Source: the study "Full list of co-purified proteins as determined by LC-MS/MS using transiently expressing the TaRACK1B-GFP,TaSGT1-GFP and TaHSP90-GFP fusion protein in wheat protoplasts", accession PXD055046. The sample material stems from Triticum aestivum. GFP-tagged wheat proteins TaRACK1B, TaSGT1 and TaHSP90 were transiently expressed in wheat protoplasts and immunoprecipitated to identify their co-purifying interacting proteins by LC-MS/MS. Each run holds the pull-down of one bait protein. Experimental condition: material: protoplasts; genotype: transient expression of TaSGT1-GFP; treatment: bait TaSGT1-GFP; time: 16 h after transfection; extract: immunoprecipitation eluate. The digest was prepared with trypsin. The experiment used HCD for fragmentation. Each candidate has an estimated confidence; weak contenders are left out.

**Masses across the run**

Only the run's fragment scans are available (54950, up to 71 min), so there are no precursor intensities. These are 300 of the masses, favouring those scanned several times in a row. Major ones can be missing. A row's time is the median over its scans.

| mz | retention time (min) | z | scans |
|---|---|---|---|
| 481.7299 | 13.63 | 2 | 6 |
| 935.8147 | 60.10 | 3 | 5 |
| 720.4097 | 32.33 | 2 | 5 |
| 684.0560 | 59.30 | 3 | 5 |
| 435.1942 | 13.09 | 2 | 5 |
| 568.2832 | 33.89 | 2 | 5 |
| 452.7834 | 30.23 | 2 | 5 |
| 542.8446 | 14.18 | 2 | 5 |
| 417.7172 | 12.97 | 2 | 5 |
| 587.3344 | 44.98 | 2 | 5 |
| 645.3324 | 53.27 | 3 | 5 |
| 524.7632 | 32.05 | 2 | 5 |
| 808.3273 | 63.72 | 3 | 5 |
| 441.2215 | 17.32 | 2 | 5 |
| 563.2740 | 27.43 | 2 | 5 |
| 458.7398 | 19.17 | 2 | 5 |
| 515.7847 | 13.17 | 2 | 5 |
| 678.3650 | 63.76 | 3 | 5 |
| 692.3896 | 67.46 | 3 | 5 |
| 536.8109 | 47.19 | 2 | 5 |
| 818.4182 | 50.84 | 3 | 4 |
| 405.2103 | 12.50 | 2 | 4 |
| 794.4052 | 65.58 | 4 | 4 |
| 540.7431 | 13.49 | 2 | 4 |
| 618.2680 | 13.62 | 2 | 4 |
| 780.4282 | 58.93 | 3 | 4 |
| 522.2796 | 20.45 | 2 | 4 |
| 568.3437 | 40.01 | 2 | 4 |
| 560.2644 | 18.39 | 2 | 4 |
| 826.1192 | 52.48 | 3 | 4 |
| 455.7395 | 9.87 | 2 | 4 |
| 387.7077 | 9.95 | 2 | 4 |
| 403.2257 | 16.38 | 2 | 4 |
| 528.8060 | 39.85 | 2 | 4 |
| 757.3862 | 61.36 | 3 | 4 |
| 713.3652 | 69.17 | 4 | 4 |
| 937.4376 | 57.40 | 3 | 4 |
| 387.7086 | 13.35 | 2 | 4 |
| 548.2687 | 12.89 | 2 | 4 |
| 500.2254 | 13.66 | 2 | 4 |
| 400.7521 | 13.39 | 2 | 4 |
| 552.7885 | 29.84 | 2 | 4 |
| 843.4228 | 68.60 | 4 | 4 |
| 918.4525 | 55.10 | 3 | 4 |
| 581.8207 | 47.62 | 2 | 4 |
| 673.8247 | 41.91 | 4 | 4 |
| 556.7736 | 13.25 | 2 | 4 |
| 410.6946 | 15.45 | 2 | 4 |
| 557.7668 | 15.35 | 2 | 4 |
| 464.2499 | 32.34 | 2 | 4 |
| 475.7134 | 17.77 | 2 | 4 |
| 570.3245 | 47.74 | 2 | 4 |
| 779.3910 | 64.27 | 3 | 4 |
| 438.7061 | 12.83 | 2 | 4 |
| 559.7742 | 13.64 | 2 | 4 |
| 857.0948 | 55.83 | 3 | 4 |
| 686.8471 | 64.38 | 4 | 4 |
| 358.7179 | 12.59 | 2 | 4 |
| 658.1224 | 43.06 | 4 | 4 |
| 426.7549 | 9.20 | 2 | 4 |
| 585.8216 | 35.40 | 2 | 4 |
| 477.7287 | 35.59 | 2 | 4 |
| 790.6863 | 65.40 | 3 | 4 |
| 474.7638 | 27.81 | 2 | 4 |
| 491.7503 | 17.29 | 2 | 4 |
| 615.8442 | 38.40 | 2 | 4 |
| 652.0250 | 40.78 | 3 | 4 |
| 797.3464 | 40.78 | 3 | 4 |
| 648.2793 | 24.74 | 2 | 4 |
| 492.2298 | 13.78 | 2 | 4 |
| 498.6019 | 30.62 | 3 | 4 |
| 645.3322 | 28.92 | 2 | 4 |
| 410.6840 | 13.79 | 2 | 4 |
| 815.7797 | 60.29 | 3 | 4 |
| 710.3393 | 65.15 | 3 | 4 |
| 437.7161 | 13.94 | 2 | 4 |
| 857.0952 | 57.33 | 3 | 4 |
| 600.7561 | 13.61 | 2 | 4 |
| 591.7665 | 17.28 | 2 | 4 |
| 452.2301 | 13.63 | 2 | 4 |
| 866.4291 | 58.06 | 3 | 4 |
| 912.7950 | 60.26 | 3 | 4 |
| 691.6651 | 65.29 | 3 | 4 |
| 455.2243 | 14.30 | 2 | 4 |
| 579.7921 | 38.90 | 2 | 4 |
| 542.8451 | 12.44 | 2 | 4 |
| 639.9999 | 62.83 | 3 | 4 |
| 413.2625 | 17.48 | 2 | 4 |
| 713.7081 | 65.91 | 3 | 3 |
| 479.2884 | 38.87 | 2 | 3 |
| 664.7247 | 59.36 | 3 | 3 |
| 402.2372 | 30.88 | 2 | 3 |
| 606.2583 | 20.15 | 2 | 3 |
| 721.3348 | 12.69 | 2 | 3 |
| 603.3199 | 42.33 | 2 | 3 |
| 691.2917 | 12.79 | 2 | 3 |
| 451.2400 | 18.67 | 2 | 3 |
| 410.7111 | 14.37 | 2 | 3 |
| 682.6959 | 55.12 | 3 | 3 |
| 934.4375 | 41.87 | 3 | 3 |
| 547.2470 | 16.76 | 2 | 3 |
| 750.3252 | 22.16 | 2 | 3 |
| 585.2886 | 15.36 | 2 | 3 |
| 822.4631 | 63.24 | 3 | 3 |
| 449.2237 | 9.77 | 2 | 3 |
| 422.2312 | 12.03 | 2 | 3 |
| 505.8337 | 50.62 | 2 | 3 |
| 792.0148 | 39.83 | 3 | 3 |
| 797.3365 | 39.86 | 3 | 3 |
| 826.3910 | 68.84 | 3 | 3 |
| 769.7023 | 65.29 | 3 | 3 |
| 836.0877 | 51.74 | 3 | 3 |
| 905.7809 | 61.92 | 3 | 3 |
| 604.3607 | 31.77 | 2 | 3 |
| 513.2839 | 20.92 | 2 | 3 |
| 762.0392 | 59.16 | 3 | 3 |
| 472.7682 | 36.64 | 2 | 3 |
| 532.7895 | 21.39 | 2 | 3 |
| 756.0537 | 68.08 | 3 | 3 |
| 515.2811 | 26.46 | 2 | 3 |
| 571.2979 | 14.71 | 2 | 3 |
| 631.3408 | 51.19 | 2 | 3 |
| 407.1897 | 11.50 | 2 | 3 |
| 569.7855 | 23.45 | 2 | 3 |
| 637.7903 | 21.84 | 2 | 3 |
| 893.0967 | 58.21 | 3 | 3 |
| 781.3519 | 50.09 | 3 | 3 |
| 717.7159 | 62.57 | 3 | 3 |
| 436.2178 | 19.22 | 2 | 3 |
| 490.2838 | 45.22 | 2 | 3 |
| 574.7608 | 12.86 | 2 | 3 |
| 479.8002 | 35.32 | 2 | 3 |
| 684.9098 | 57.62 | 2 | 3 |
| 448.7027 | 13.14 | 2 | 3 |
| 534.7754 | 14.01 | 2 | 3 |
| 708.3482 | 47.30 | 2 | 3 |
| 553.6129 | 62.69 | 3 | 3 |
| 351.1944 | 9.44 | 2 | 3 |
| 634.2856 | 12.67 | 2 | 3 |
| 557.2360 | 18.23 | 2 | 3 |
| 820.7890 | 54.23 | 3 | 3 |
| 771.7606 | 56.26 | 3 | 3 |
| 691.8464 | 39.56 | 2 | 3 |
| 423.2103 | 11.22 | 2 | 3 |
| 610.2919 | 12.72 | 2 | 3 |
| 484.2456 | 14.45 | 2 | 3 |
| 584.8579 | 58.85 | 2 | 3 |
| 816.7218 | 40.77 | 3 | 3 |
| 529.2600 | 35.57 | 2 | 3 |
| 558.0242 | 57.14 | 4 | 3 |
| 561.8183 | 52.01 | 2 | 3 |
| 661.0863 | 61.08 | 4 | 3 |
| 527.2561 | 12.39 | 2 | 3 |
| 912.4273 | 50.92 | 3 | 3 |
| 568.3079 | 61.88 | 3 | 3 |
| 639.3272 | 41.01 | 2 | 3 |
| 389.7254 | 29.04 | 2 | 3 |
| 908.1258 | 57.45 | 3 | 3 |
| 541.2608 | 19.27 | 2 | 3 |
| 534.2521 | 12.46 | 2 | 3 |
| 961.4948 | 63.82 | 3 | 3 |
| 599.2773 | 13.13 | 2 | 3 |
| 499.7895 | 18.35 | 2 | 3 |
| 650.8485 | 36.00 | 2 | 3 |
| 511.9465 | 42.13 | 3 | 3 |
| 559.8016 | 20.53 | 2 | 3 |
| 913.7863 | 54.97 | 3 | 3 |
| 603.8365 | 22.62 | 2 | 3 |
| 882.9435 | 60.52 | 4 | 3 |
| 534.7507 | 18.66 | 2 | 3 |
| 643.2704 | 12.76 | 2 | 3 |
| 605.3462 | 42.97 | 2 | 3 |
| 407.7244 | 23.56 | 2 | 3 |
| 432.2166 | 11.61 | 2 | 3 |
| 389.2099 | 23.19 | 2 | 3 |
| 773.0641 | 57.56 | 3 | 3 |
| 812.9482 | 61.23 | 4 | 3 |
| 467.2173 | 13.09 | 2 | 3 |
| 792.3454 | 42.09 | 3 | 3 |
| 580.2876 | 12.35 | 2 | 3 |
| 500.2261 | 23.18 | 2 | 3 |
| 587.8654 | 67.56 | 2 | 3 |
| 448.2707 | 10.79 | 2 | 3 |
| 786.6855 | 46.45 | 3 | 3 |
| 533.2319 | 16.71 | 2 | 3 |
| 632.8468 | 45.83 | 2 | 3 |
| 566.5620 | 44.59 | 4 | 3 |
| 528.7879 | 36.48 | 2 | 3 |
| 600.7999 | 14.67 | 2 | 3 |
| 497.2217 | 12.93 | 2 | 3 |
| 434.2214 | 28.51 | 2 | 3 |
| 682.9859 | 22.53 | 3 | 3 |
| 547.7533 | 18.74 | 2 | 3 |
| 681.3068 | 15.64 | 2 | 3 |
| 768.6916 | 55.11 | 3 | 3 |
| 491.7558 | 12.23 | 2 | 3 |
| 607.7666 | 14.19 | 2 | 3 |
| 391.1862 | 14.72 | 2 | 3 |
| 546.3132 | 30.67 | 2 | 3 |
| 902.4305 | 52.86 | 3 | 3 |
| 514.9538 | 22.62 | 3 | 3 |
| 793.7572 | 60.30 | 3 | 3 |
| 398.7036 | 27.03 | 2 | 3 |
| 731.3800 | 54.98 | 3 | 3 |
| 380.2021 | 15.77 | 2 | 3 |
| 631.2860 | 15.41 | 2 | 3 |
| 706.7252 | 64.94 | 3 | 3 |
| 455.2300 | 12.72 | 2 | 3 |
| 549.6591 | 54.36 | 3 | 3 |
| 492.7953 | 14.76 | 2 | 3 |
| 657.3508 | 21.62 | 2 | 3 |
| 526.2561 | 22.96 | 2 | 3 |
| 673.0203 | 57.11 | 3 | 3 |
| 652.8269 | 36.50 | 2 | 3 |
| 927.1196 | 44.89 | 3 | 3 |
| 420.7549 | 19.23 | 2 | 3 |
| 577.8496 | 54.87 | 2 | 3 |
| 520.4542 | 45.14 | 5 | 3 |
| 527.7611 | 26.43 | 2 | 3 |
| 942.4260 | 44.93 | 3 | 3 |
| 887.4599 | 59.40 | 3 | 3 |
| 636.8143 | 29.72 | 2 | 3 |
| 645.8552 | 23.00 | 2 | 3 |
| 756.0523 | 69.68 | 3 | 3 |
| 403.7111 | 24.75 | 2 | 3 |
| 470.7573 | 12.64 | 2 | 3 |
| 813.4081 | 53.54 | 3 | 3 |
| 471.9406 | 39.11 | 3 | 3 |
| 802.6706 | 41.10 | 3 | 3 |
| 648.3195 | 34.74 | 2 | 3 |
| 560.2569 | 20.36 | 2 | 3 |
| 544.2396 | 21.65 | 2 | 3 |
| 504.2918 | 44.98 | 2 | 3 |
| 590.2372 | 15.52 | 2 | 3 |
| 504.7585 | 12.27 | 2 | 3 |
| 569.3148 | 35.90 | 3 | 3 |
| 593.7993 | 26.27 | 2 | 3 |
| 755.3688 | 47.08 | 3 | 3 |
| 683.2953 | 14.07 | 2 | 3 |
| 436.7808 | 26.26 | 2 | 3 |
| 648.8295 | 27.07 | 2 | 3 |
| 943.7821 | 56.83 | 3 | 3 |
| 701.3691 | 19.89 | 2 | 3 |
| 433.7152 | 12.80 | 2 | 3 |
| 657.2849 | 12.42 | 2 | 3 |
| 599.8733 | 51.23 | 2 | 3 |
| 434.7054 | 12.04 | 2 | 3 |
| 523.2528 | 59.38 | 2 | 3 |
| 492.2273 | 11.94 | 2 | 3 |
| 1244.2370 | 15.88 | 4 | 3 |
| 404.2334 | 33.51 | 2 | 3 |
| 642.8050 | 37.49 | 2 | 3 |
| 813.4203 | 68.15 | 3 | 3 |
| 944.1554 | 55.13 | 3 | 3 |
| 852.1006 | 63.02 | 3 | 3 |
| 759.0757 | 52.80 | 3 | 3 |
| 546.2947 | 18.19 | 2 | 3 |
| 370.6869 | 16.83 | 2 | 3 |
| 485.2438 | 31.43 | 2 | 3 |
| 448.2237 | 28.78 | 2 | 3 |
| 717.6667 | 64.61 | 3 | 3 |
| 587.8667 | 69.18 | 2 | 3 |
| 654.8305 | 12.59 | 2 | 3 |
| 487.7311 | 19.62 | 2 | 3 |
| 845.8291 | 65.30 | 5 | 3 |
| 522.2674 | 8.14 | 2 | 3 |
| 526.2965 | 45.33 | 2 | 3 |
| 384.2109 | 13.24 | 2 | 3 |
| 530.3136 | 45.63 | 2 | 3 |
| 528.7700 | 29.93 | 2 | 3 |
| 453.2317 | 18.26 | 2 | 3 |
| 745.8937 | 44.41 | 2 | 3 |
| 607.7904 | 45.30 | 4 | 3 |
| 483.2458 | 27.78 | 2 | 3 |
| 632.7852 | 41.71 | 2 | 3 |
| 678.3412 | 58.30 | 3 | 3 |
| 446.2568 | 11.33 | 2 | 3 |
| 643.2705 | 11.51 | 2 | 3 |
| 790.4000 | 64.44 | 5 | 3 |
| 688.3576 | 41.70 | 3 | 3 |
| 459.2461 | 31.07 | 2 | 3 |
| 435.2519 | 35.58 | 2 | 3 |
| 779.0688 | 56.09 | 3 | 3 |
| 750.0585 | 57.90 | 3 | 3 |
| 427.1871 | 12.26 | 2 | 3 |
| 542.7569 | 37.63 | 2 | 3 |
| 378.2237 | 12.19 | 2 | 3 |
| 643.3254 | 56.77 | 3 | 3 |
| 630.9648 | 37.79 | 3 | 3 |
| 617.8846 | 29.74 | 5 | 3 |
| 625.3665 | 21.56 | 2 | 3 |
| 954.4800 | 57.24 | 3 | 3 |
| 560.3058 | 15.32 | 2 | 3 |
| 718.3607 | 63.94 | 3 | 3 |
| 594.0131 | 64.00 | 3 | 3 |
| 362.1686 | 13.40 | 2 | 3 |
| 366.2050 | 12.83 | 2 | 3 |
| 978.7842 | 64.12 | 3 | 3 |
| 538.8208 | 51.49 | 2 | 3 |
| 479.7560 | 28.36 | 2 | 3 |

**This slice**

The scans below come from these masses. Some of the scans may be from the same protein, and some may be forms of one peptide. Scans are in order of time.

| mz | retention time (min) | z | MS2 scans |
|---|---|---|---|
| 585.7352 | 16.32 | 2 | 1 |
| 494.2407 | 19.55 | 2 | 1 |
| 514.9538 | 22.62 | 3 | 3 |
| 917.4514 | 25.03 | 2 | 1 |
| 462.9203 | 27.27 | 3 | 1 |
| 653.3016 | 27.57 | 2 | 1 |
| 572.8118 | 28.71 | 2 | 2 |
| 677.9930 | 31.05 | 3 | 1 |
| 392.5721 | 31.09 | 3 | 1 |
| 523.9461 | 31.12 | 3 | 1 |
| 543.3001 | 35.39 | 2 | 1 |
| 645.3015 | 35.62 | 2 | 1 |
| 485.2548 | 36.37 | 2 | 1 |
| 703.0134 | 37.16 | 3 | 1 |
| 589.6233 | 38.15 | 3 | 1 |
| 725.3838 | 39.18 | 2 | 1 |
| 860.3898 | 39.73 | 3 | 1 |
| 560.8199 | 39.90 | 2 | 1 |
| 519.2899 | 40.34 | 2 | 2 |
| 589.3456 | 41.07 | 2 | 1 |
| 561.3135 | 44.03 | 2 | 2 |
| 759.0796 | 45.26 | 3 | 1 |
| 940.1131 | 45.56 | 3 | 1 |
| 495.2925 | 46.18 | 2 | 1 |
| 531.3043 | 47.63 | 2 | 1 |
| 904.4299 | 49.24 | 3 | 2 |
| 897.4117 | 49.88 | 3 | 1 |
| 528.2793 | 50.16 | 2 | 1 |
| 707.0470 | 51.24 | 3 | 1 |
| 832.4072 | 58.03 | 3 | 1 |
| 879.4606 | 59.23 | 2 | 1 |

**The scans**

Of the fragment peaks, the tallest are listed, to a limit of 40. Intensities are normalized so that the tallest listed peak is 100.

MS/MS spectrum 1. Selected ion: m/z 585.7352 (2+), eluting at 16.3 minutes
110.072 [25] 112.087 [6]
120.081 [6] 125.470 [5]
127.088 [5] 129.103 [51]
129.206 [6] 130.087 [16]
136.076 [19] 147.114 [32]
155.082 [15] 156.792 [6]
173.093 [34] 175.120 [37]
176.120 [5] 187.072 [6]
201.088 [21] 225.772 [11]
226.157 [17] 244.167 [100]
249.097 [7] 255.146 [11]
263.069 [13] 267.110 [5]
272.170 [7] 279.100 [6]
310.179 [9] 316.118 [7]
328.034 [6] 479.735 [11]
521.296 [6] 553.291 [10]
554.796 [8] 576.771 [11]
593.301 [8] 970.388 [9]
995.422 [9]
Best candidate: AEDM(+15.99)DAYDPK [high, 85%]
Fragment annotation:
129.103  y1-H2O
130.087  y1-NH3
136.076  immonium Y
147.114  y1
173.093  a2
187.072  int. DA
201.088  b2
226.157  y2-H2O
244.167  y2
263.069  int. DM(+15.99)
279.100  int. YD
316.118  b3
593.301  y5
970.388  y8

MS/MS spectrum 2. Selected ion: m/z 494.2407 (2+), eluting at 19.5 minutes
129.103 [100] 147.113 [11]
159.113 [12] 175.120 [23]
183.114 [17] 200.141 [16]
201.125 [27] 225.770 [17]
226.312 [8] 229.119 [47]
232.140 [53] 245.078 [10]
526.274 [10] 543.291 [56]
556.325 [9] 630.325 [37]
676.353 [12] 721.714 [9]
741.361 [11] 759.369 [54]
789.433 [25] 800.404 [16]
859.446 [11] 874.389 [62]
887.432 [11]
Best candidate: IDESPVDGR [very high, 99%]
Fragment annotation:
175.120  y1
201.125  a2
229.119  b2
232.140  y2
245.078  int. DE
543.291  y5
630.325  y6
741.361  y7-H2O
759.369  y7
874.389  y8

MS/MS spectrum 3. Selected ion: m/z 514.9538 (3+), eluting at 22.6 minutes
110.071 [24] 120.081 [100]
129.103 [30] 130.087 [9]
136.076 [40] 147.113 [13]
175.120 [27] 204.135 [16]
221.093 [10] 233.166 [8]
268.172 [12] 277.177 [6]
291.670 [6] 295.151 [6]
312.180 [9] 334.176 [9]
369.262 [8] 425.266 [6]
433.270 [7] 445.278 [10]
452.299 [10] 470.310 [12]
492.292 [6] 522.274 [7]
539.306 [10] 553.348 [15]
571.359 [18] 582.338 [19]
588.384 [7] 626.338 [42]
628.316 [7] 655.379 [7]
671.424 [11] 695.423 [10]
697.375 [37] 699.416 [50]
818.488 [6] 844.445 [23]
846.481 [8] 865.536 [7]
Best candidate: RVITTQFASNIHR [very high, 99%]
Fragment annotation:
110.071  immonium H
120.081  b2-NH3 2+
175.120  y1
277.177  b5-H2O 2+
295.151  y2-NH3
312.180  y2
369.262  b3
425.266  y3
452.299  b4-H2O
470.310  b4
522.274  y4-NH3
539.306  y4
553.348  b5-H2O
571.359  b5
626.338  y5
671.424  a6
697.375  y6
699.416  b6
818.488  a7
844.445  y7
846.481  b7

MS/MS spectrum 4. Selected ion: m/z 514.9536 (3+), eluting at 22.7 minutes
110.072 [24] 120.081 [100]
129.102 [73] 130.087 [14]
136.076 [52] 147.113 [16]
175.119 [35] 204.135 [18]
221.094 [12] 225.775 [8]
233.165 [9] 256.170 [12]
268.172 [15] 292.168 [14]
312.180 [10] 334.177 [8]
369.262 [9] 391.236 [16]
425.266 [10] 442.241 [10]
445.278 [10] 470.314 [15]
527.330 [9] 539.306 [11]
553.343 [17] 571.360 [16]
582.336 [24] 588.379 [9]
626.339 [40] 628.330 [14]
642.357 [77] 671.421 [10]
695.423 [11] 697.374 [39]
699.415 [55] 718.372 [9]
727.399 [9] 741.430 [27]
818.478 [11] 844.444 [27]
The same precursor as scan 3 and at about the same time. The peaks in common include that scan's b6, y1, y2, y3, y4, y5, y6 and y7.
Best candidate: RVITTQFASNIHR [very high, 99%]
Fragment annotation:
110.072  immonium H
120.081  b2-NH3 2+
175.119  y1
312.180  y2
369.262  b3
425.266  y3
470.314  b4
539.306  y4
553.343  b5-H2O
571.360  b5
626.339  y5
671.421  a6
697.374  y6
699.415  b6
844.444  y7

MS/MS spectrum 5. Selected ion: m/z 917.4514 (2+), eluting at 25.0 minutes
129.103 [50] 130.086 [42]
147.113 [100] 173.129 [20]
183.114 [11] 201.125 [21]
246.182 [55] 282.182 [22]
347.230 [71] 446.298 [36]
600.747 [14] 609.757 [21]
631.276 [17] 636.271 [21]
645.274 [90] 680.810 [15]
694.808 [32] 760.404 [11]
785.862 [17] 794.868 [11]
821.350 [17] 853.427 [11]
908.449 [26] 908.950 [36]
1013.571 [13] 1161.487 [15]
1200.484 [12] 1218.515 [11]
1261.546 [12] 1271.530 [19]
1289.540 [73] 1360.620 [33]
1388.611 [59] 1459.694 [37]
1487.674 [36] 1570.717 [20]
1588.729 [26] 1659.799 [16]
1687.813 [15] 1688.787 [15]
Best candidate: EGEGYERPNEGAVVTVK [very high, 99%]
Fragment annotation:
129.103  y1-H2O
130.086  y1-NH3
147.113  y1
173.129  int. VT-CO
183.114  int. VT-H2O
201.125  int. VT
246.182  y2
347.230  y3
446.298  y4
600.747  b11-H2O 2+
609.757  b11 2+
636.271  b12-H2O 2+
645.274  b12 2+
694.808  b13 2+
785.862  b15-H2O 2+
794.868  b15 2+
821.350  b7
908.449  parent-H2O 2+
908.950  parent-NH3 2+
1013.571  y10
1161.487  b10
1200.484  b11-H2O
1218.515  b11
1261.546  a12
1271.530  b12-H2O
1289.540  b12
1360.620  a13
1388.611  b13
1459.694  a14
1487.674  b14
1570.717  b15-H2O
1588.729  b15

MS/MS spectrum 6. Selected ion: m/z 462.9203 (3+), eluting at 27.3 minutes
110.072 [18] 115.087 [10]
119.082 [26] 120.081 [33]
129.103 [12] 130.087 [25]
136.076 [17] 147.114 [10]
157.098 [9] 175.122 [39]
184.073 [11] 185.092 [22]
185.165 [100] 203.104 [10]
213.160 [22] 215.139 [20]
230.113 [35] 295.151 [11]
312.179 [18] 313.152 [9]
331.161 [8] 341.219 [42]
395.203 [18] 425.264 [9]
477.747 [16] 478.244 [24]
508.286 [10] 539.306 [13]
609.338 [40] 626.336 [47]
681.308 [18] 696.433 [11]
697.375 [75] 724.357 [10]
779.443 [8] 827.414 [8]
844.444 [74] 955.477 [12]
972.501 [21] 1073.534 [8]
Relative to scan 4, this peptide measures about 156.10 Da lighter. Shared peaks include that scan's y1, y2, y3, y4, y5, y6 and y7. Shifted by that mass: that scan's b3 to 213.160 (b2 here).
Best candidate: VITTQFASNIHR [very high, 99%]
Fragment annotation:
110.072  immonium H
120.081  immonium F
175.122  y1
185.092  int. TT-H2O
185.165  a2
203.104  int. TT
213.160  b2
215.139  int. IT
230.113  int. TQ
295.151  y2-NH3
312.179  y2
313.152  int. TTQ-H2O
331.161  int. TTQ
425.264  y3
477.747  y8-H2O 2+
478.244  y8-NH3 2+
539.306  y4
626.336  y5
697.375  y6
827.414  y7-NH3
844.444  y7
955.477  y8-NH3
972.501  y8

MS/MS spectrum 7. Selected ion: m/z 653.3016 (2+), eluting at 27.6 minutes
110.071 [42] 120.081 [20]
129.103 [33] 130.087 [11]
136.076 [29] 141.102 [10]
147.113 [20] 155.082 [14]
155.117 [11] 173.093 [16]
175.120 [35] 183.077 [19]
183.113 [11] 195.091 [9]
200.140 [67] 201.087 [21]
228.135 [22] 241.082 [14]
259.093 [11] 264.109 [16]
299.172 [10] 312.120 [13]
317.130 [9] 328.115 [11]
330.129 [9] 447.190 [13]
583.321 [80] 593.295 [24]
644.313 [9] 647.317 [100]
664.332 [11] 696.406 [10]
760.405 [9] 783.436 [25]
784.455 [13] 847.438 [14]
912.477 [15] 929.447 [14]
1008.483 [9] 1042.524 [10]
Best candidate: EAEESIPEVM(+15.99)R [very high, 99%]
Fragment annotation:
173.093  a2
175.120  y1
183.077  b2-H2O
201.087  b2
312.120  b3-H2O
330.129  b3
583.321  y5-CH4SO
647.317  y5
696.406  y6-CH4SO
760.405  y6
783.436  y7-CH4SO
847.438  y7
912.477  y8-CH4SO

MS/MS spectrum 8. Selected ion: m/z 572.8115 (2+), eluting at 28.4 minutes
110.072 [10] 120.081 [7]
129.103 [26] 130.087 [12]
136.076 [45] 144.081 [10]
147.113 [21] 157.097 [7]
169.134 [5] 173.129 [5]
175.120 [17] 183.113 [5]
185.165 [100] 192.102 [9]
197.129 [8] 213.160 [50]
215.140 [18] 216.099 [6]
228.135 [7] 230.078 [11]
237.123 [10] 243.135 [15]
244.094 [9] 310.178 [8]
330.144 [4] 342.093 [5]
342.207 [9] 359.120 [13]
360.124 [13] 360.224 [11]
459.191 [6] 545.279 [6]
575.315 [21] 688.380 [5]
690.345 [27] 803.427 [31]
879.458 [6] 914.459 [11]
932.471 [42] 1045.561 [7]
Best candidate: VLELDSQNVK [very high, 99%]
Fragment annotation:
129.103  y1-H2O
130.087  y1-NH3
147.113  y1
185.165  a2
213.160  b2
215.140  int. LE-CO
216.099  int. SQ
243.135  int. LE
330.144  int. SQN
342.207  b3
360.224  y3
575.315  y5
690.345  y6
803.427  y7
914.459  y8-H2O
932.471  y8
1045.561  y9

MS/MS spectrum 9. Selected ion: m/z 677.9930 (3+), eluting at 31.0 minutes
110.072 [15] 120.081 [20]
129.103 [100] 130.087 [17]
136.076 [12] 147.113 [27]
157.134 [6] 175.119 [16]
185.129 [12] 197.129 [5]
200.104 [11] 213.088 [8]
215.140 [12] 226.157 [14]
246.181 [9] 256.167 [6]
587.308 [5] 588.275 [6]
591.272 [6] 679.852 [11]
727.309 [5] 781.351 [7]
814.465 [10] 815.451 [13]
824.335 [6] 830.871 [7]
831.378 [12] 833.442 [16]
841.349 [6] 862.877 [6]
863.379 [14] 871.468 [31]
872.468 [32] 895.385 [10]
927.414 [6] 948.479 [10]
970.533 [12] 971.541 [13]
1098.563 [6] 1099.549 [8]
Best candidate: EGDKWENPKDPDEVFVK [high, 90%]
Fragment annotation:
120.081  immonium F
129.103  y1-H2O
130.087  y1-NH3
147.113  y1
197.129  y3 2+
246.181  y2
587.308  y10 2+
591.272  b10-H2O 2+
727.309  b6-H2O
833.442  y7
841.349  b7-H2O
948.479  y8

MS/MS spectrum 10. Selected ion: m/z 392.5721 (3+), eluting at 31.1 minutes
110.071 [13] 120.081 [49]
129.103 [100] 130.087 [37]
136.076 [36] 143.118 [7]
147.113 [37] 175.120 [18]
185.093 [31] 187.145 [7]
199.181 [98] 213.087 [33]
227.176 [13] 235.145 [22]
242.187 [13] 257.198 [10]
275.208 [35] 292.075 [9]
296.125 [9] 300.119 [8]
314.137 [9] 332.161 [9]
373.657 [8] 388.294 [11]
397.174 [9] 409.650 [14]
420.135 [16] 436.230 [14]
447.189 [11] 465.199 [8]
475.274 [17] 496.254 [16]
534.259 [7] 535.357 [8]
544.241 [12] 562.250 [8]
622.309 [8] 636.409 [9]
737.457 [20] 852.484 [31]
Best candidate: IIPDTTFIKK [very high, 99%]
Fragment annotation:
120.081  immonium F
129.103  y1-H2O
130.087  y1-NH3
147.113  y1
185.093  int. PD-CO
199.181  a2
213.087  int. PD
227.176  b2
242.187  int. IK
257.198  y2-H2O
275.208  y2
296.125  int. PDT-H2O
314.137  int. PDT
388.294  y3
465.199  int. DTTF
475.274  y8 2+
535.357  y4
562.250  int. PDTTF
636.409  y5
737.457  y6
852.484  y7

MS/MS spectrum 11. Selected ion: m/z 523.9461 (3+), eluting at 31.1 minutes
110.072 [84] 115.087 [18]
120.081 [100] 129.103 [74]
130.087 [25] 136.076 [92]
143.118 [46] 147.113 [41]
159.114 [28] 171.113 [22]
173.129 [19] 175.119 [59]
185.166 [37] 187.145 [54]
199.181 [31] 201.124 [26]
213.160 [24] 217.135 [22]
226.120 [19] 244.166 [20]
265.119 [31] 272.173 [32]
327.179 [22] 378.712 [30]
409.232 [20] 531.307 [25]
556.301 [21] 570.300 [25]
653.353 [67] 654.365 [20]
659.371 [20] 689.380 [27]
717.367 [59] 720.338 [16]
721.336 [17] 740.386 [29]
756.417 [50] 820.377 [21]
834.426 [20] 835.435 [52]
Best candidate: LRNEGFLSPFHPR [very high, 99%]
Fragment annotation:
110.072  immonium H
120.081  immonium F
175.119  y1
272.173  y2
327.179  y5 2+
409.232  y3
556.301  y4
570.300  b5
653.353  y5
689.380  a6
717.367  b6
740.386  y6

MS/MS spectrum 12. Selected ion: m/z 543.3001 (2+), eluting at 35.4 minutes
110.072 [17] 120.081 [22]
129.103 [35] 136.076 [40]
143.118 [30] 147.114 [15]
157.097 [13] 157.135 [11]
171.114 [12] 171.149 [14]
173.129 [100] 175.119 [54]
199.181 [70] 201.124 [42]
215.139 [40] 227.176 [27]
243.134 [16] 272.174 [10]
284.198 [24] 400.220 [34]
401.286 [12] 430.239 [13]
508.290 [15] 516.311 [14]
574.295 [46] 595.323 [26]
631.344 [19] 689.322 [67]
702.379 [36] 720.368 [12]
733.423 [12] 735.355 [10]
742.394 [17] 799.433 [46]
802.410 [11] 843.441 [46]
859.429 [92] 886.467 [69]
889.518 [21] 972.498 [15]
Best candidate: unknown
Part of the spectrum fits: TVSPADDILR (2+), giving y1 175.119, b2 201.124, y3 401.286, y4 516.311, y5 631.344, y6 702.379, y7 799.433, y8 886.467

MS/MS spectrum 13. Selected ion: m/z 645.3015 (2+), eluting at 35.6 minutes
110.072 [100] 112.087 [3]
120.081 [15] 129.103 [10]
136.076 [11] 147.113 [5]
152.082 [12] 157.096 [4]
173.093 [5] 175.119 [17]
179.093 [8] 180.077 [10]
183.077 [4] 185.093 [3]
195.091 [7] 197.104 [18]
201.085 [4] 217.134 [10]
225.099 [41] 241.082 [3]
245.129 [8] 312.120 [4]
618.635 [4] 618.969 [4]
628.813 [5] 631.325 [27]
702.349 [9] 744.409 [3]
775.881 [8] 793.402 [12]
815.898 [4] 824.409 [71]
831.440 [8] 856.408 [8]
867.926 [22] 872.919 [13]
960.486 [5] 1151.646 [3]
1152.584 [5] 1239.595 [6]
Relative to scan 7, this peptide measures about 16.00 Da lighter. The peaks in common include scan 7's b2 and y1. Moved by the same mass: that scan's y5 to 631.325, y6 to 744.409, y7 to 831.440.
Best candidate: EAEESIPEVMR [high, 90%]
Fragment annotation:
112.087  immonium R-NH3
173.093  a2
175.119  y1
183.077  b2-H2O
201.085  b2
312.120  b3-H2O
631.325  y5
744.409  y6
831.440  y7
960.486  y8

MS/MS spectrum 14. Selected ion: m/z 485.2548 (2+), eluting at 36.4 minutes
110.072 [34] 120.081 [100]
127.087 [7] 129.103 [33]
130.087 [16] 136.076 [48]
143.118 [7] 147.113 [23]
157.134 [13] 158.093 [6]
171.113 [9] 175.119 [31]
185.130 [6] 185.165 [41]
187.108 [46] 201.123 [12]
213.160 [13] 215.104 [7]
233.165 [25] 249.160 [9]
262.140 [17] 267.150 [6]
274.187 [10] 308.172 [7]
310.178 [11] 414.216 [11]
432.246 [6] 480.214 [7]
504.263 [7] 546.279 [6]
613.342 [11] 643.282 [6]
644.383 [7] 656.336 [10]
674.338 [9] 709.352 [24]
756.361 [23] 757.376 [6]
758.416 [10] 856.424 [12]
Best candidate: LFGGYGIDK [very high, 99%]
Fragment annotation:
120.081  immonium F
129.103  y1-H2O
130.087  y1-NH3
136.076  immonium Y
147.113  y1
233.165  a2
262.140  y2
432.246  y4
709.352  y7
856.424  y8

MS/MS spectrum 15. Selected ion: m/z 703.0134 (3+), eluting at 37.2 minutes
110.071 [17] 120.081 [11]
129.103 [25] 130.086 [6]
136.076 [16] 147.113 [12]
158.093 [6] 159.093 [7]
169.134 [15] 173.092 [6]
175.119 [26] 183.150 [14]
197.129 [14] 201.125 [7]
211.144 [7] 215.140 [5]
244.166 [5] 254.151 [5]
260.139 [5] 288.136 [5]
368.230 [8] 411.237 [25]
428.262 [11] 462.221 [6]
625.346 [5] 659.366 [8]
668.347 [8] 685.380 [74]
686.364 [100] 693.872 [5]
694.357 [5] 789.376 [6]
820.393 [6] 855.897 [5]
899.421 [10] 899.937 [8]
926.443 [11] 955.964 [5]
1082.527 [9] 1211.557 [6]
Best candidate: VPLSAADELEGVHQEEVER [very high, 99%]
Fragment annotation:
110.071  immonium H
158.093  y1-NH3
169.134  a2
175.119  y1
197.129  b2
789.376  y6
820.393  y14 2+
855.897  y15 2+
899.421  y16 2+
926.443  y7
955.964  y17 2+
1082.527  b11
1211.557  y10

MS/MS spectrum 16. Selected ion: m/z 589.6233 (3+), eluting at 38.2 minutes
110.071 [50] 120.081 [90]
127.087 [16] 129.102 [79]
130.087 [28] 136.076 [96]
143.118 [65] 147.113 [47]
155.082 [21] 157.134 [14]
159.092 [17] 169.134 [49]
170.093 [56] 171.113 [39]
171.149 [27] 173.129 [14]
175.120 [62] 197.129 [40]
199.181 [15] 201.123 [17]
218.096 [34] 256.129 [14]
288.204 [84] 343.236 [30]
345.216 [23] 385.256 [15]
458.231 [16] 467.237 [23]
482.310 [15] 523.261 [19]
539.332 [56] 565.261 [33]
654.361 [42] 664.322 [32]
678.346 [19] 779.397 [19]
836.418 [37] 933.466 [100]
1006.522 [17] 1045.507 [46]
Best candidate: KMEQFYEGVDGPPLR at M+1 [very high, 99%]
Fragment annotation:
120.081  immonium F
136.076  immonium Y
175.120  y1
288.204  y2
385.256  y3
482.310  y4
539.332  y5
654.361  y6

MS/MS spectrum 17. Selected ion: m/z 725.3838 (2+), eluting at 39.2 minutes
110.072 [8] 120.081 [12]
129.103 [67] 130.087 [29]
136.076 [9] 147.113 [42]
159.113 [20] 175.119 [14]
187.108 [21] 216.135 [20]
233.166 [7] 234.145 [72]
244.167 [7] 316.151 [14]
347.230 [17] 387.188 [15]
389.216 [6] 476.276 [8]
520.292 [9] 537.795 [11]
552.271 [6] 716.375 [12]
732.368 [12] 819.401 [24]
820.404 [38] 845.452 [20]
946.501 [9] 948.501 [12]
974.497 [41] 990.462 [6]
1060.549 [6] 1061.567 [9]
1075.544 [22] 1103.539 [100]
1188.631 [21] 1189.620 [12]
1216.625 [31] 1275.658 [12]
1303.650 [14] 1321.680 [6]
Best candidate: IFDREALEELSK [very high, 99%]
Fragment annotation:
120.081  immonium F
129.103  y1-H2O
130.087  y1-NH3
147.113  y1
216.135  y2-H2O
233.166  a2
234.145  y2
347.230  y3
476.276  y4
537.795  y9 2+
552.271  b9 2+
716.375  parent-H2O 2+
732.368  b6
845.452  b7
946.501  a8
974.497  b8
1075.544  a9
1103.539  b9
1188.631  a10
1216.625  b10
1275.658  a11
1303.650  b11

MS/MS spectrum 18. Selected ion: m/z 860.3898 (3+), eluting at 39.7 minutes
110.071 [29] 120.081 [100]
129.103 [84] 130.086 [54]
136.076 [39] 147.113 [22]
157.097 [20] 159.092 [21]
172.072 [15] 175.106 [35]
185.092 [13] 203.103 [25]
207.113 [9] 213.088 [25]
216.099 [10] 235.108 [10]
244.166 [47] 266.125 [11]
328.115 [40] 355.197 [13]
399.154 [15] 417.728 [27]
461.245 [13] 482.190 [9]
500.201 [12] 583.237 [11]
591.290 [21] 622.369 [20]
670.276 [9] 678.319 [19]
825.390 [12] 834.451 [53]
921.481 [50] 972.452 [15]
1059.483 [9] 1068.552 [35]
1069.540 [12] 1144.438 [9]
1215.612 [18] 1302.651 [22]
Best candidate: TTPDDATTSSNGESFFSPDLHQPK [high, 90%]
Fragment annotation:
110.071  immonium H
120.081  immonium F
129.103  y1-H2O
130.086  y1-NH3
147.113  y1
172.072  int. NG
175.106  a2
185.092  b2-H2O
203.103  b2
207.113  int. SF-CO
213.088  int. PD
235.108  int. SF
244.166  y2
266.125  int. HQ
328.115  int. PDD
355.197  y3-NH3
399.154  int. PDDA
417.728  y7 2+
461.245  y8 2+
500.201  int. PDDAT
583.237  b6-H2O
591.290  int. PDLHQ
622.369  y5
834.451  y7
921.481  y8
1068.552  y9
1215.612  y10
1302.651  y11

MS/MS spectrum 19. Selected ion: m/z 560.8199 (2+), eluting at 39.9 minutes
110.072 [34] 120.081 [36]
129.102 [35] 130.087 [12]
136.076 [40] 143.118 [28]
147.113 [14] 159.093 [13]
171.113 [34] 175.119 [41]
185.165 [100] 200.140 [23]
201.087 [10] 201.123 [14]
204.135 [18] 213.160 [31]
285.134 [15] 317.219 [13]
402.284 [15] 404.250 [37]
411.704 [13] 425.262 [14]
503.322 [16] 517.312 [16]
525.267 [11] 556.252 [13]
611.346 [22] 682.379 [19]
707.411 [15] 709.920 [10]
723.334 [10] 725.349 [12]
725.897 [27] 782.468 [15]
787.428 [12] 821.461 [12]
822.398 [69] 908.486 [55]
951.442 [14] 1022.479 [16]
Best candidate: VLSNGFVSLGK [very high, 99%]
Fragment annotation:
120.081  immonium F
129.102  y1-H2O
130.087  y1-NH3
147.113  y1
185.165  a2
204.135  y2
213.160  b2
317.219  y3
404.250  y4
503.322  y5
707.411  y7
821.461  y8
908.486  y9
Apparently also in the isolation window: FHDGVVEDVAWHLR (3+), giving y1 175.119, b2 285.134, y3 425.262, b5 556.252, y4 611.346, y5 682.379

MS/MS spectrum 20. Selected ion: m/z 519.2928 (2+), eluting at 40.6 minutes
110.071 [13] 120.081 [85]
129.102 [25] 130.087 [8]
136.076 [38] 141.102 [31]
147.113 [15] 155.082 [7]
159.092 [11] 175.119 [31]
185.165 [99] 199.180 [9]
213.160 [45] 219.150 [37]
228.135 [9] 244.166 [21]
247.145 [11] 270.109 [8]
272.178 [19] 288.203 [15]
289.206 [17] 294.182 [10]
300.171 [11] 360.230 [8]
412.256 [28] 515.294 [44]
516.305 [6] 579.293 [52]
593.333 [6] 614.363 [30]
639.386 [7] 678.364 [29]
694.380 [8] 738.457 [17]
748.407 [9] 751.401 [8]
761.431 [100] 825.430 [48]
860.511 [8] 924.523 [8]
Best candidate: LVFVGM(+15.99)SLR [very high, 99%]
Fragment annotation:
120.081  immonium F
175.119  y1
185.165  a2
213.160  b2
219.150  int. VF-CO
247.145  int. VF
288.203  y2
360.230  b3
515.294  y5-CH4SO
579.293  y5
614.363  y6-CH4SO
678.364  y6
761.431  y7-CH4SO
825.430  y7

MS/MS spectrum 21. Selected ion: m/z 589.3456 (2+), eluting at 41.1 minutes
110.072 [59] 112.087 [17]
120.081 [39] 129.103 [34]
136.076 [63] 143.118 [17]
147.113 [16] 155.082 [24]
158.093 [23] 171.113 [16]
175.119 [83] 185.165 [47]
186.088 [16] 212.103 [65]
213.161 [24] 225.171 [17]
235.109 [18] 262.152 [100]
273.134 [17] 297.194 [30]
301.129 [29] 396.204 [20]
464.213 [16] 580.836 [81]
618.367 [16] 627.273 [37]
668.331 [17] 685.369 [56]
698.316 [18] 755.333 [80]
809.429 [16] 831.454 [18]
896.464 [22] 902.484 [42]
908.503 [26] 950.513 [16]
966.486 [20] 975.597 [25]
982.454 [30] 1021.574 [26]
Best candidate: RLVFVGMSLR [high, 90%]
Fragment annotation:
112.087  immonium R-NH3
120.081  immonium F
158.093  y1-NH3
175.119  y1
580.836  parent-NH3 2+
809.429  y7
908.503  y8
1021.574  y9

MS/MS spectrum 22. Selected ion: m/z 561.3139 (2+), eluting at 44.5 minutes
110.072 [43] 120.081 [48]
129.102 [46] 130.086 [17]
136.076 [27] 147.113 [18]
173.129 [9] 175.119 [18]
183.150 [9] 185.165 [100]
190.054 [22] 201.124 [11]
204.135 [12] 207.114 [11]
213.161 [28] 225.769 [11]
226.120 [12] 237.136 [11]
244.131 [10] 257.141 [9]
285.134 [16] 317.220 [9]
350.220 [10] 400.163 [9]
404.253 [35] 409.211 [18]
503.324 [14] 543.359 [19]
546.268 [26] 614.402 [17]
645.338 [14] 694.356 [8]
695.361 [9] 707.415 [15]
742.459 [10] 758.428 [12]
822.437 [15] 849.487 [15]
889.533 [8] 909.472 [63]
Compared with scan 19, this peptide measures about 0.99 Da heavier. The peaks in common include scan 19's b2, y1, y2, y3, y4, y5 and y7. Shifted by that mass: that scan's y8 to 822.437, y9 to 909.472.
Best candidate: VLSN(+0.98)GFVSLGK [very high, 99%]
Fragment annotation:
120.081  immonium F
129.102  y1-H2O
130.086  y1-NH3
147.113  y1
173.129  int. LS-CO
185.165  a2
201.124  int. LS
204.135  y2
213.161  b2
317.220  y3
404.253  y4
503.324  y5
707.415  y7
822.437  y8
909.472  y9

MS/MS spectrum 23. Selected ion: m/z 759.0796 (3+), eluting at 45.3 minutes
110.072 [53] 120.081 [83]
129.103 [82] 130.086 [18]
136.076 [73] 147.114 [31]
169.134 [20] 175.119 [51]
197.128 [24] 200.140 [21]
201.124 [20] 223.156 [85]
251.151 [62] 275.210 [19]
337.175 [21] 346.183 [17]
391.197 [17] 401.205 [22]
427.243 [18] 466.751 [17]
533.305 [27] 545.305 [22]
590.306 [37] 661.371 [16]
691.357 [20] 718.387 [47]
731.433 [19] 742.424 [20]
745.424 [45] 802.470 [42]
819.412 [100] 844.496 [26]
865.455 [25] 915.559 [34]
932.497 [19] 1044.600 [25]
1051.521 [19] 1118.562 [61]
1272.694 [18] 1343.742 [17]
Best candidate: RAQAYTQLADLELAEVDIKK [very high, 99%]
Fragment annotation:
129.103  y1-H2O
130.086  y1-NH3
136.076  immonium Y
147.114  y1
275.210  y2
337.175  b6-H2O 2+
346.183  b6 2+
401.205  b7-H2O 2+
427.243  b4
466.751  b8 2+
590.306  b5
691.357  b6
731.433  y6
802.470  y7
819.412  b7
915.559  y8
932.497  b8
1044.600  y9
1118.562  b10
1272.694  y11
1343.742  y12
Apparently also in the isolation window: NLYIM(+15.99)EDAEEGEFGQGTVTR (3+), giving y1 175.119, b3 391.197, y5 533.305, y7 718.387, y8 865.455, y10 1051.521

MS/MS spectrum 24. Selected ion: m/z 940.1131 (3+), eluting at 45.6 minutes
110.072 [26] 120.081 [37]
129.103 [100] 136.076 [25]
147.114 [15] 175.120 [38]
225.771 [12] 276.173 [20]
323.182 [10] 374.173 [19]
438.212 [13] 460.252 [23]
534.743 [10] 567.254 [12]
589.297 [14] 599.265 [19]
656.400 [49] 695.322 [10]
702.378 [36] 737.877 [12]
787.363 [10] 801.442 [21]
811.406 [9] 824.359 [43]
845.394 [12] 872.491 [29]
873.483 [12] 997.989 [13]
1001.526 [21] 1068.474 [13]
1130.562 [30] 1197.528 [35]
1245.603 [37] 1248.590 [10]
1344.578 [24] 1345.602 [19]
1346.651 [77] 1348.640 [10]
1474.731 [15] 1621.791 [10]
Best candidate: KGHDEQEPFEFKTDEEAVIEGLDR [very high, 99%]
Fragment annotation:
110.072  immonium H
120.081  immonium F
175.120  y1
276.173  int. FK
323.182  b3
374.173  int. EPF
438.212  b4
460.252  y4
534.743  b9 2+
567.254  b5
589.297  y5
599.265  b10 2+
695.322  b6
702.378  y6
737.877  y13 2+
787.363  b13 2+
801.442  y7
811.406  y14 2+
824.359  b7
872.491  y8
997.989  y17 2+
1001.526  y9
1068.474  b9
1130.562  y10
1197.528  b10
1245.603  y11
1248.590  y21 2+
1344.578  b11
1345.602  y23 2+
1346.651  y12
1474.731  y13
1621.791  y14

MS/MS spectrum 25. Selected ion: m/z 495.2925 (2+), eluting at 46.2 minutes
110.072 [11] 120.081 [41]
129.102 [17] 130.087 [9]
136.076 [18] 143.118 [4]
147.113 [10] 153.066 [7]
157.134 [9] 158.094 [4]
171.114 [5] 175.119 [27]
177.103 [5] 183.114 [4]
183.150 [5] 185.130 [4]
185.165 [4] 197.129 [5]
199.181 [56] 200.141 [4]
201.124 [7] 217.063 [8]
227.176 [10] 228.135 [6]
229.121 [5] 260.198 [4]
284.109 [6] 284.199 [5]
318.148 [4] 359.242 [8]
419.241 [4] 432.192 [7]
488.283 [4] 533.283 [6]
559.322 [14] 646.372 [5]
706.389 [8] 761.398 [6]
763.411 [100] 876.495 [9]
Best candidate: LIGFAEALR [very high, 99%]
Fragment annotation:
120.081  immonium F
143.118  int. IG-CO
157.134  int. AL-CO
158.094  y1-NH3
171.114  int. IG
175.119  y1
185.130  int. AL
199.181  a2
227.176  b2
284.199  b3
359.242  y3
488.283  y4
559.322  y5
706.389  y6
763.411  y7
876.495  y8

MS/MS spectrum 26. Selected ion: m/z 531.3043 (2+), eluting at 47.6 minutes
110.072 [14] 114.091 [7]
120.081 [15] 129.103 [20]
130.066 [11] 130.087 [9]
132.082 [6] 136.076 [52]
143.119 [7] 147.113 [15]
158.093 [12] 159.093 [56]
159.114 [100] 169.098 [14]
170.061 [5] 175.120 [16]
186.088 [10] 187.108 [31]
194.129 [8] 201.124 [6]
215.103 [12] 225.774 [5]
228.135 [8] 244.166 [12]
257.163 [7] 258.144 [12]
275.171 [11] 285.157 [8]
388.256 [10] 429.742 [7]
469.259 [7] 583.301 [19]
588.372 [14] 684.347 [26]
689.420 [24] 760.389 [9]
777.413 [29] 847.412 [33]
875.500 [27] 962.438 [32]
Best candidate: SVWTSLLQK [very high, 99%]
Fragment annotation:
129.103  y1-H2O
130.087  y1-NH3
147.113  y1
159.093  immonium W
159.114  a2
169.098  b2-H2O
187.108  b2
201.124  int. SL
257.163  y2-H2O
258.144  y2-NH3
275.171  y2
388.256  y3
429.742  y7-NH3 2+
588.372  y5
689.420  y6
875.500  y7

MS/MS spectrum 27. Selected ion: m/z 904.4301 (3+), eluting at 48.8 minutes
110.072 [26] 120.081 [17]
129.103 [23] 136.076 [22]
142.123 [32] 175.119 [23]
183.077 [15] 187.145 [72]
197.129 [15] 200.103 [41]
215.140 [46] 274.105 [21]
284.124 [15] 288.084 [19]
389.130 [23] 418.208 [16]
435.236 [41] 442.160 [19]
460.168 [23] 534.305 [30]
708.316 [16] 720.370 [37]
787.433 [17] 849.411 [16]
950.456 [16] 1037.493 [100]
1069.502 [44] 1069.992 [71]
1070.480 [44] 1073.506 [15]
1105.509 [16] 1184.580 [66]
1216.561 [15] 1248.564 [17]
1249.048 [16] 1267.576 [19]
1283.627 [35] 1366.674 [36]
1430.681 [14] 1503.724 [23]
Best candidate: unidentified
Part of the spectrum fits: ITGDDAPGETWHM(+15.99)VFSTEGEVPYR (3+), giving y1 175.119, b2 215.140, y3 435.236, y4 534.305, y6 720.370, y7 849.411, y8 950.456, y9 1037.493, y11 1283.627

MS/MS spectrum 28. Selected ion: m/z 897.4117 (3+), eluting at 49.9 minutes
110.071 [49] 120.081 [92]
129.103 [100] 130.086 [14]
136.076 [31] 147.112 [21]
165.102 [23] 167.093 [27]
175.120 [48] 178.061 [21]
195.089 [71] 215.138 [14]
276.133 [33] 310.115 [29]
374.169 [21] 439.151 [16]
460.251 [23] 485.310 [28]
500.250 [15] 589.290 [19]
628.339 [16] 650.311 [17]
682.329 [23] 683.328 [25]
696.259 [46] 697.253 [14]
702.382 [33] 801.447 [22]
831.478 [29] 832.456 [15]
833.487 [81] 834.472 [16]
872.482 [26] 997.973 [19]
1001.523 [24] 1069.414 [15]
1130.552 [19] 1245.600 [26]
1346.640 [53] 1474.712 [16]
Compared with scan 24, the neutral mass is about 128.10 Da lighter. Recurring here: that scan's y7, y8, y9, y10, y11, y12, y13 and y17 2+. Moved by the same mass: that scan's b4 to 310.115 (b3 here), b5 to 439.151 (b4 here), b7 to 696.259 (b6 here), b10 to 1069.414 (b9 here).
Best candidate: GHDEQEPFEFKTDEEAVIEGLDR [very high, 99%]
Fragment annotation:
110.071  immonium H
120.081  immonium F
167.093  a2
175.120  y1
195.089  b2
310.115  b3
374.169  int. EPF
439.151  b4
460.251  y4
589.290  y5
696.259  b6
702.382  y6
801.447  y7
872.482  y8
997.973  y17 2+
1001.523  y9
1069.414  b9
1130.552  y10
1245.600  y11
1346.640  y12
1474.712  y13

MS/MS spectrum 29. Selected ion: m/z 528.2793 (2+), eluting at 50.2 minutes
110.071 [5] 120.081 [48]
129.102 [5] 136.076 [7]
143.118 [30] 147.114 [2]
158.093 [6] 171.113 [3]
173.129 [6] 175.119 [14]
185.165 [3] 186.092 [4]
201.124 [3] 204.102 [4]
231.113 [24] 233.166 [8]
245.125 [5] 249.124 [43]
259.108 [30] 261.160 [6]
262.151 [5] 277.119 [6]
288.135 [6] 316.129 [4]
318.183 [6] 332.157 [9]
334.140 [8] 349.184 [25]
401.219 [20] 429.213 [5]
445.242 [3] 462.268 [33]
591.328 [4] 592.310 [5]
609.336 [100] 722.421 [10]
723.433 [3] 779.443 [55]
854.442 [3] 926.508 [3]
Best candidate: EFGIFLSSR [very high, 99%]
Fragment annotation:
120.081  immonium F
143.118  int. GI-CO
158.093  y1-NH3
171.113  int. GI
173.129  int. LS-CO
175.119  y1
201.124  int. LS
233.166  int. IF-CO
245.125  y2-NH3
249.124  a2
259.108  b2-H2O
261.160  int. IF
262.151  y2
277.119  b2
316.129  b3-H2O
318.183  int. FGI
332.157  y3-NH3
334.140  b3
349.184  y3
429.213  b4-H2O
445.242  y4-NH3
462.268  y4
591.328  y5-H2O
592.310  y5-NH3
609.336  y5
722.421  y6
779.443  y7
926.508  y8

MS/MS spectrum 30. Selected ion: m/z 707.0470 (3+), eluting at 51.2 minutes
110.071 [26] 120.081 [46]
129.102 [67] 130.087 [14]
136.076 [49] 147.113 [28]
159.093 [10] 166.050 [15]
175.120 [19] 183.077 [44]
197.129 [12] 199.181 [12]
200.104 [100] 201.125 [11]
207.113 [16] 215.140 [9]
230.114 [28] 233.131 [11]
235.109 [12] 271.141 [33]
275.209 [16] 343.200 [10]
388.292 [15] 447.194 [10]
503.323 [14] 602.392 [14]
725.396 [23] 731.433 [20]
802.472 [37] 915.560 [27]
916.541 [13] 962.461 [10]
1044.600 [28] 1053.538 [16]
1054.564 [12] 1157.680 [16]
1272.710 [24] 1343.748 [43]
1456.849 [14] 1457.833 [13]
Relative to scan 23, this peptide measures about 156.10 Da lighter. Shared peaks include scan 23's y1, y2, y6, y7, y8, y9, y11 and y12. Moved by the same mass: scan 23's b4 to 271.141 (b3 here), b10 to 962.461 (b9 here).
Best candidate: AQAYTQLADLELAEVDIKK [very high, 99%]
Fragment annotation:
129.102  y1-H2O
130.087  y1-NH3
136.076  immonium Y
147.113  y1
183.077  b2-NH3
200.104  b2
207.113  int. AY-CO
230.114  int. TQ
235.109  int. AY
271.141  b3
275.209  y2
343.200  int. TQL
388.292  y3
503.323  y4
602.392  y5
731.433  y6
802.472  y7
915.560  y8
962.461  b9
1044.600  y9
1157.680  y10
1272.710  y11
1343.748  y12
1456.849  y13

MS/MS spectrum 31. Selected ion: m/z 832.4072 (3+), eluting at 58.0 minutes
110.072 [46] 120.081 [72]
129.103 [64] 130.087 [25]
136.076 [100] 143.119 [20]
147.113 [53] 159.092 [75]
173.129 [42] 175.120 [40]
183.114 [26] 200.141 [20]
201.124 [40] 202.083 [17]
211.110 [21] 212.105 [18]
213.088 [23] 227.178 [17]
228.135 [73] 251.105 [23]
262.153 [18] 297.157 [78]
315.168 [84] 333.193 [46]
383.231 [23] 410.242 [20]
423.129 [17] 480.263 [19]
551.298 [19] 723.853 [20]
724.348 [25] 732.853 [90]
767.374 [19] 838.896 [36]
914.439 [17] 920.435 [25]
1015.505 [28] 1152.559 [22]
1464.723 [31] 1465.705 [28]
Best candidate: LNSILDYPDPNTHTFSEAFWK [high, 90%]
Fragment annotation:
110.072  immonium H
120.081  immonium F
129.103  y1-H2O
130.087  y1-NH3
136.076  immonium Y
147.113  y1
159.092  immonium W
173.129  int. SI-CO
183.114  int. SI-H2O
200.141  a2
201.124  int. SI
202.083  int. NS
211.110  b2-NH3
212.105  int. PN
213.088  int. PD
227.178  int. IL
228.135  b2
297.157  b3-H2O
315.168  b3
333.193  y2
410.242  b4-H2O
480.263  y3
551.298  y4
723.853  y12-H2O 2+
724.348  y12-NH3 2+
732.853  y12 2+
767.374  y6
838.896  y14 2+
914.439  y7
920.435  y15 2+
1015.505  y8
1152.559  y9

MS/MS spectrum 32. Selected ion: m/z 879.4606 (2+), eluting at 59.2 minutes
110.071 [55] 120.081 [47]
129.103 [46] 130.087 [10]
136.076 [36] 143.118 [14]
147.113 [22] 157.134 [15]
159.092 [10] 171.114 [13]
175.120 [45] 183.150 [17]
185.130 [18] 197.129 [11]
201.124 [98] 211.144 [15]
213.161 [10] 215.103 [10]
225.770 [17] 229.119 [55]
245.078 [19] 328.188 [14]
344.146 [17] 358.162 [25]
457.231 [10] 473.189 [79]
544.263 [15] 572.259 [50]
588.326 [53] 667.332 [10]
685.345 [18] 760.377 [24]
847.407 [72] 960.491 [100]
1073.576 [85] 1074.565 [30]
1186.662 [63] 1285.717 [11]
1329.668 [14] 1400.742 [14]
Best candidate: DIEDVLILSGDHLYR [very high, 99%]
Fragment annotation:
110.071  immonium H
136.076  immonium Y
175.120  y1
201.124  a2
213.161  int. VL
215.103  int. DV
229.119  b2
245.078  int. ED
328.188  int. DVL
344.146  int. EDV
358.162  b3
457.231  int. IEDV
473.189  b4
544.263  a5
572.259  b5
588.326  y4
667.332  b6-H2O
685.345  b6
760.377  y6
847.407  y7
960.491  y8
1073.576  y9
1186.662  y10

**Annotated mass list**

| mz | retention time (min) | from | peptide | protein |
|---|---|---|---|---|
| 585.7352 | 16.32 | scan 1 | AEDM(+15.99)DAYDPK | Myb-like domain-containing protein (A0A9R1IJT5) |
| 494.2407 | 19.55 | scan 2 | IDESPVDGR | Myb-like domain-containing protein (A0A9R1IJT5) |
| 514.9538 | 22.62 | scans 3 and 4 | RVITTQFASNIHR | Myb-like domain-containing protein (A0A9R1IJT5) |
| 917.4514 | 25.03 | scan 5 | EGEGYERPNEGAVVTVK | a variant or close relative of FKBP70 |
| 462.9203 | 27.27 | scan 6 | VITTQFASNIHR | Myb-like domain-containing protein (A0A9R1IJT5) |
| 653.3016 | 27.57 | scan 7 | EAEESIPEVM(+15.99)R | Myb-like domain-containing protein (A0A9R1IJT5) |
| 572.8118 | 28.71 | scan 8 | VLELDSQNVK | a variant or close relative of FKBP70 |
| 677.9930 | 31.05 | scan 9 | EGDKWENPKDPDEVFVK | FKBP70 |
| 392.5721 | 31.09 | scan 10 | IIPDTTFIKK | Myb-like domain-containing protein (A0A9R1IJT5) |
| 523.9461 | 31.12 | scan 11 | LRNEGFLSPFHPR | Uncharacterized protein (A0A3B6TEG3) |
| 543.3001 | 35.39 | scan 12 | unknown | - |
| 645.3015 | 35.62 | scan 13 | EAEESIPEVMR | Myb-like domain-containing protein (A0A9R1IJT5) |
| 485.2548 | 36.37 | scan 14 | LFGGYGIDK | Uncharacterized protein (A0A3B6TEG3) |
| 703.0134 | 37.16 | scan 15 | VPLSAADELEGVHQEEVER | RING-type E3 ubiquitin transferase (A0A3B5Y1M2) |
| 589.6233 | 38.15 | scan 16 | KMEQFYEGVDGPPLR at M+1 | Myb-like domain-containing protein (A0A9R1IJT5) |
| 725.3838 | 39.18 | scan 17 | IFDREALEELSK | Myb-like domain-containing protein (A0A9R1IJT5) |
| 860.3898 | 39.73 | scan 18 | TTPDDATTSSNGESFFSPDLHQPK | Myb-like domain-containing protein (A0A9R1IJT5) |
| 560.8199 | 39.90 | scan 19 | VLSNGFVSLGK | Myb-like domain-containing protein (A0A9R1IJT5) |
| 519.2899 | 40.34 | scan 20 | LVFVGM(+15.99)SLR | Myb-like domain-containing protein (A0A9R1IJT5) |
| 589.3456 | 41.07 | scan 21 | RLVFVGMSLR | Myb-like domain-containing protein (A0A9R1IJT5) |
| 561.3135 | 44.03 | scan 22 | VLSN(+0.98)GFVSLGK | Myb-like domain-containing protein (A0A9R1IJT5) |
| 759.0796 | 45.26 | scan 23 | RAQAYTQLADLELAEVDIKK | FKBP70 |
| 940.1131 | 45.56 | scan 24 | KGHDEQEPFEFKTDEEAVIEGLDR | FKBP70 |
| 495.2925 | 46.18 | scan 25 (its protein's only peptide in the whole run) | LIGFAEALR | Conserved oligomeric Golgi complex subunit 3 (A0A3B6TEX2) (rests on one peptide) |
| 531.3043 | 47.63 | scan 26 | SVWTSLLQK | Myb-like domain-containing protein (A0A9R1IJT5) |
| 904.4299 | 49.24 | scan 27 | unknown | - |
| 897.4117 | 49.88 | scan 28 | GHDEQEPFEFKTDEEAVIEGLDR | FKBP70 |
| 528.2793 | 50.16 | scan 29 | EFGIFLSSR | Myb-like domain-containing protein (A0A9R1IJT5) |
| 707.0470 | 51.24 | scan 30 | AQAYTQLADLELAEVDIKK | FKBP70 |
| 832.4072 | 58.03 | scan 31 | LNSILDYPDPNTHTFSEAFWK | Uncharacterized protein (A0A3B6TEG3) |
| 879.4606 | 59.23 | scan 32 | DIEDVLILSGDHLYR | - |

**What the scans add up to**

- Scans 1, 2, 3, 4, 6, 7, 10, 13, 16, 17, 18, 19, 20, 21, 22, 26 and 29: 14 peptides of Myb-like domain-containing protein (CFC21_088192, A0A9R1IJT5). These scans cover residues 67-81, 124-133, 183-191, 240-260, 300-312, 326-335, 357-366, 505-515, 667-701 and 809-817 of its 850 residues.
- Scans 5, 8, 9, 23, 24, 28 and 30: 7 peptides of 70 kDa peptidyl-prolyl isomerase (FKBP70, Q43207) or of its close relatives.
- Scans 11, 14 and 31: 3 peptides of Uncharacterized protein (LOC123168185, A0A3B6TEG3). These scans cover residues 74-94, 301-313 and 964-972 of its 1382 residues.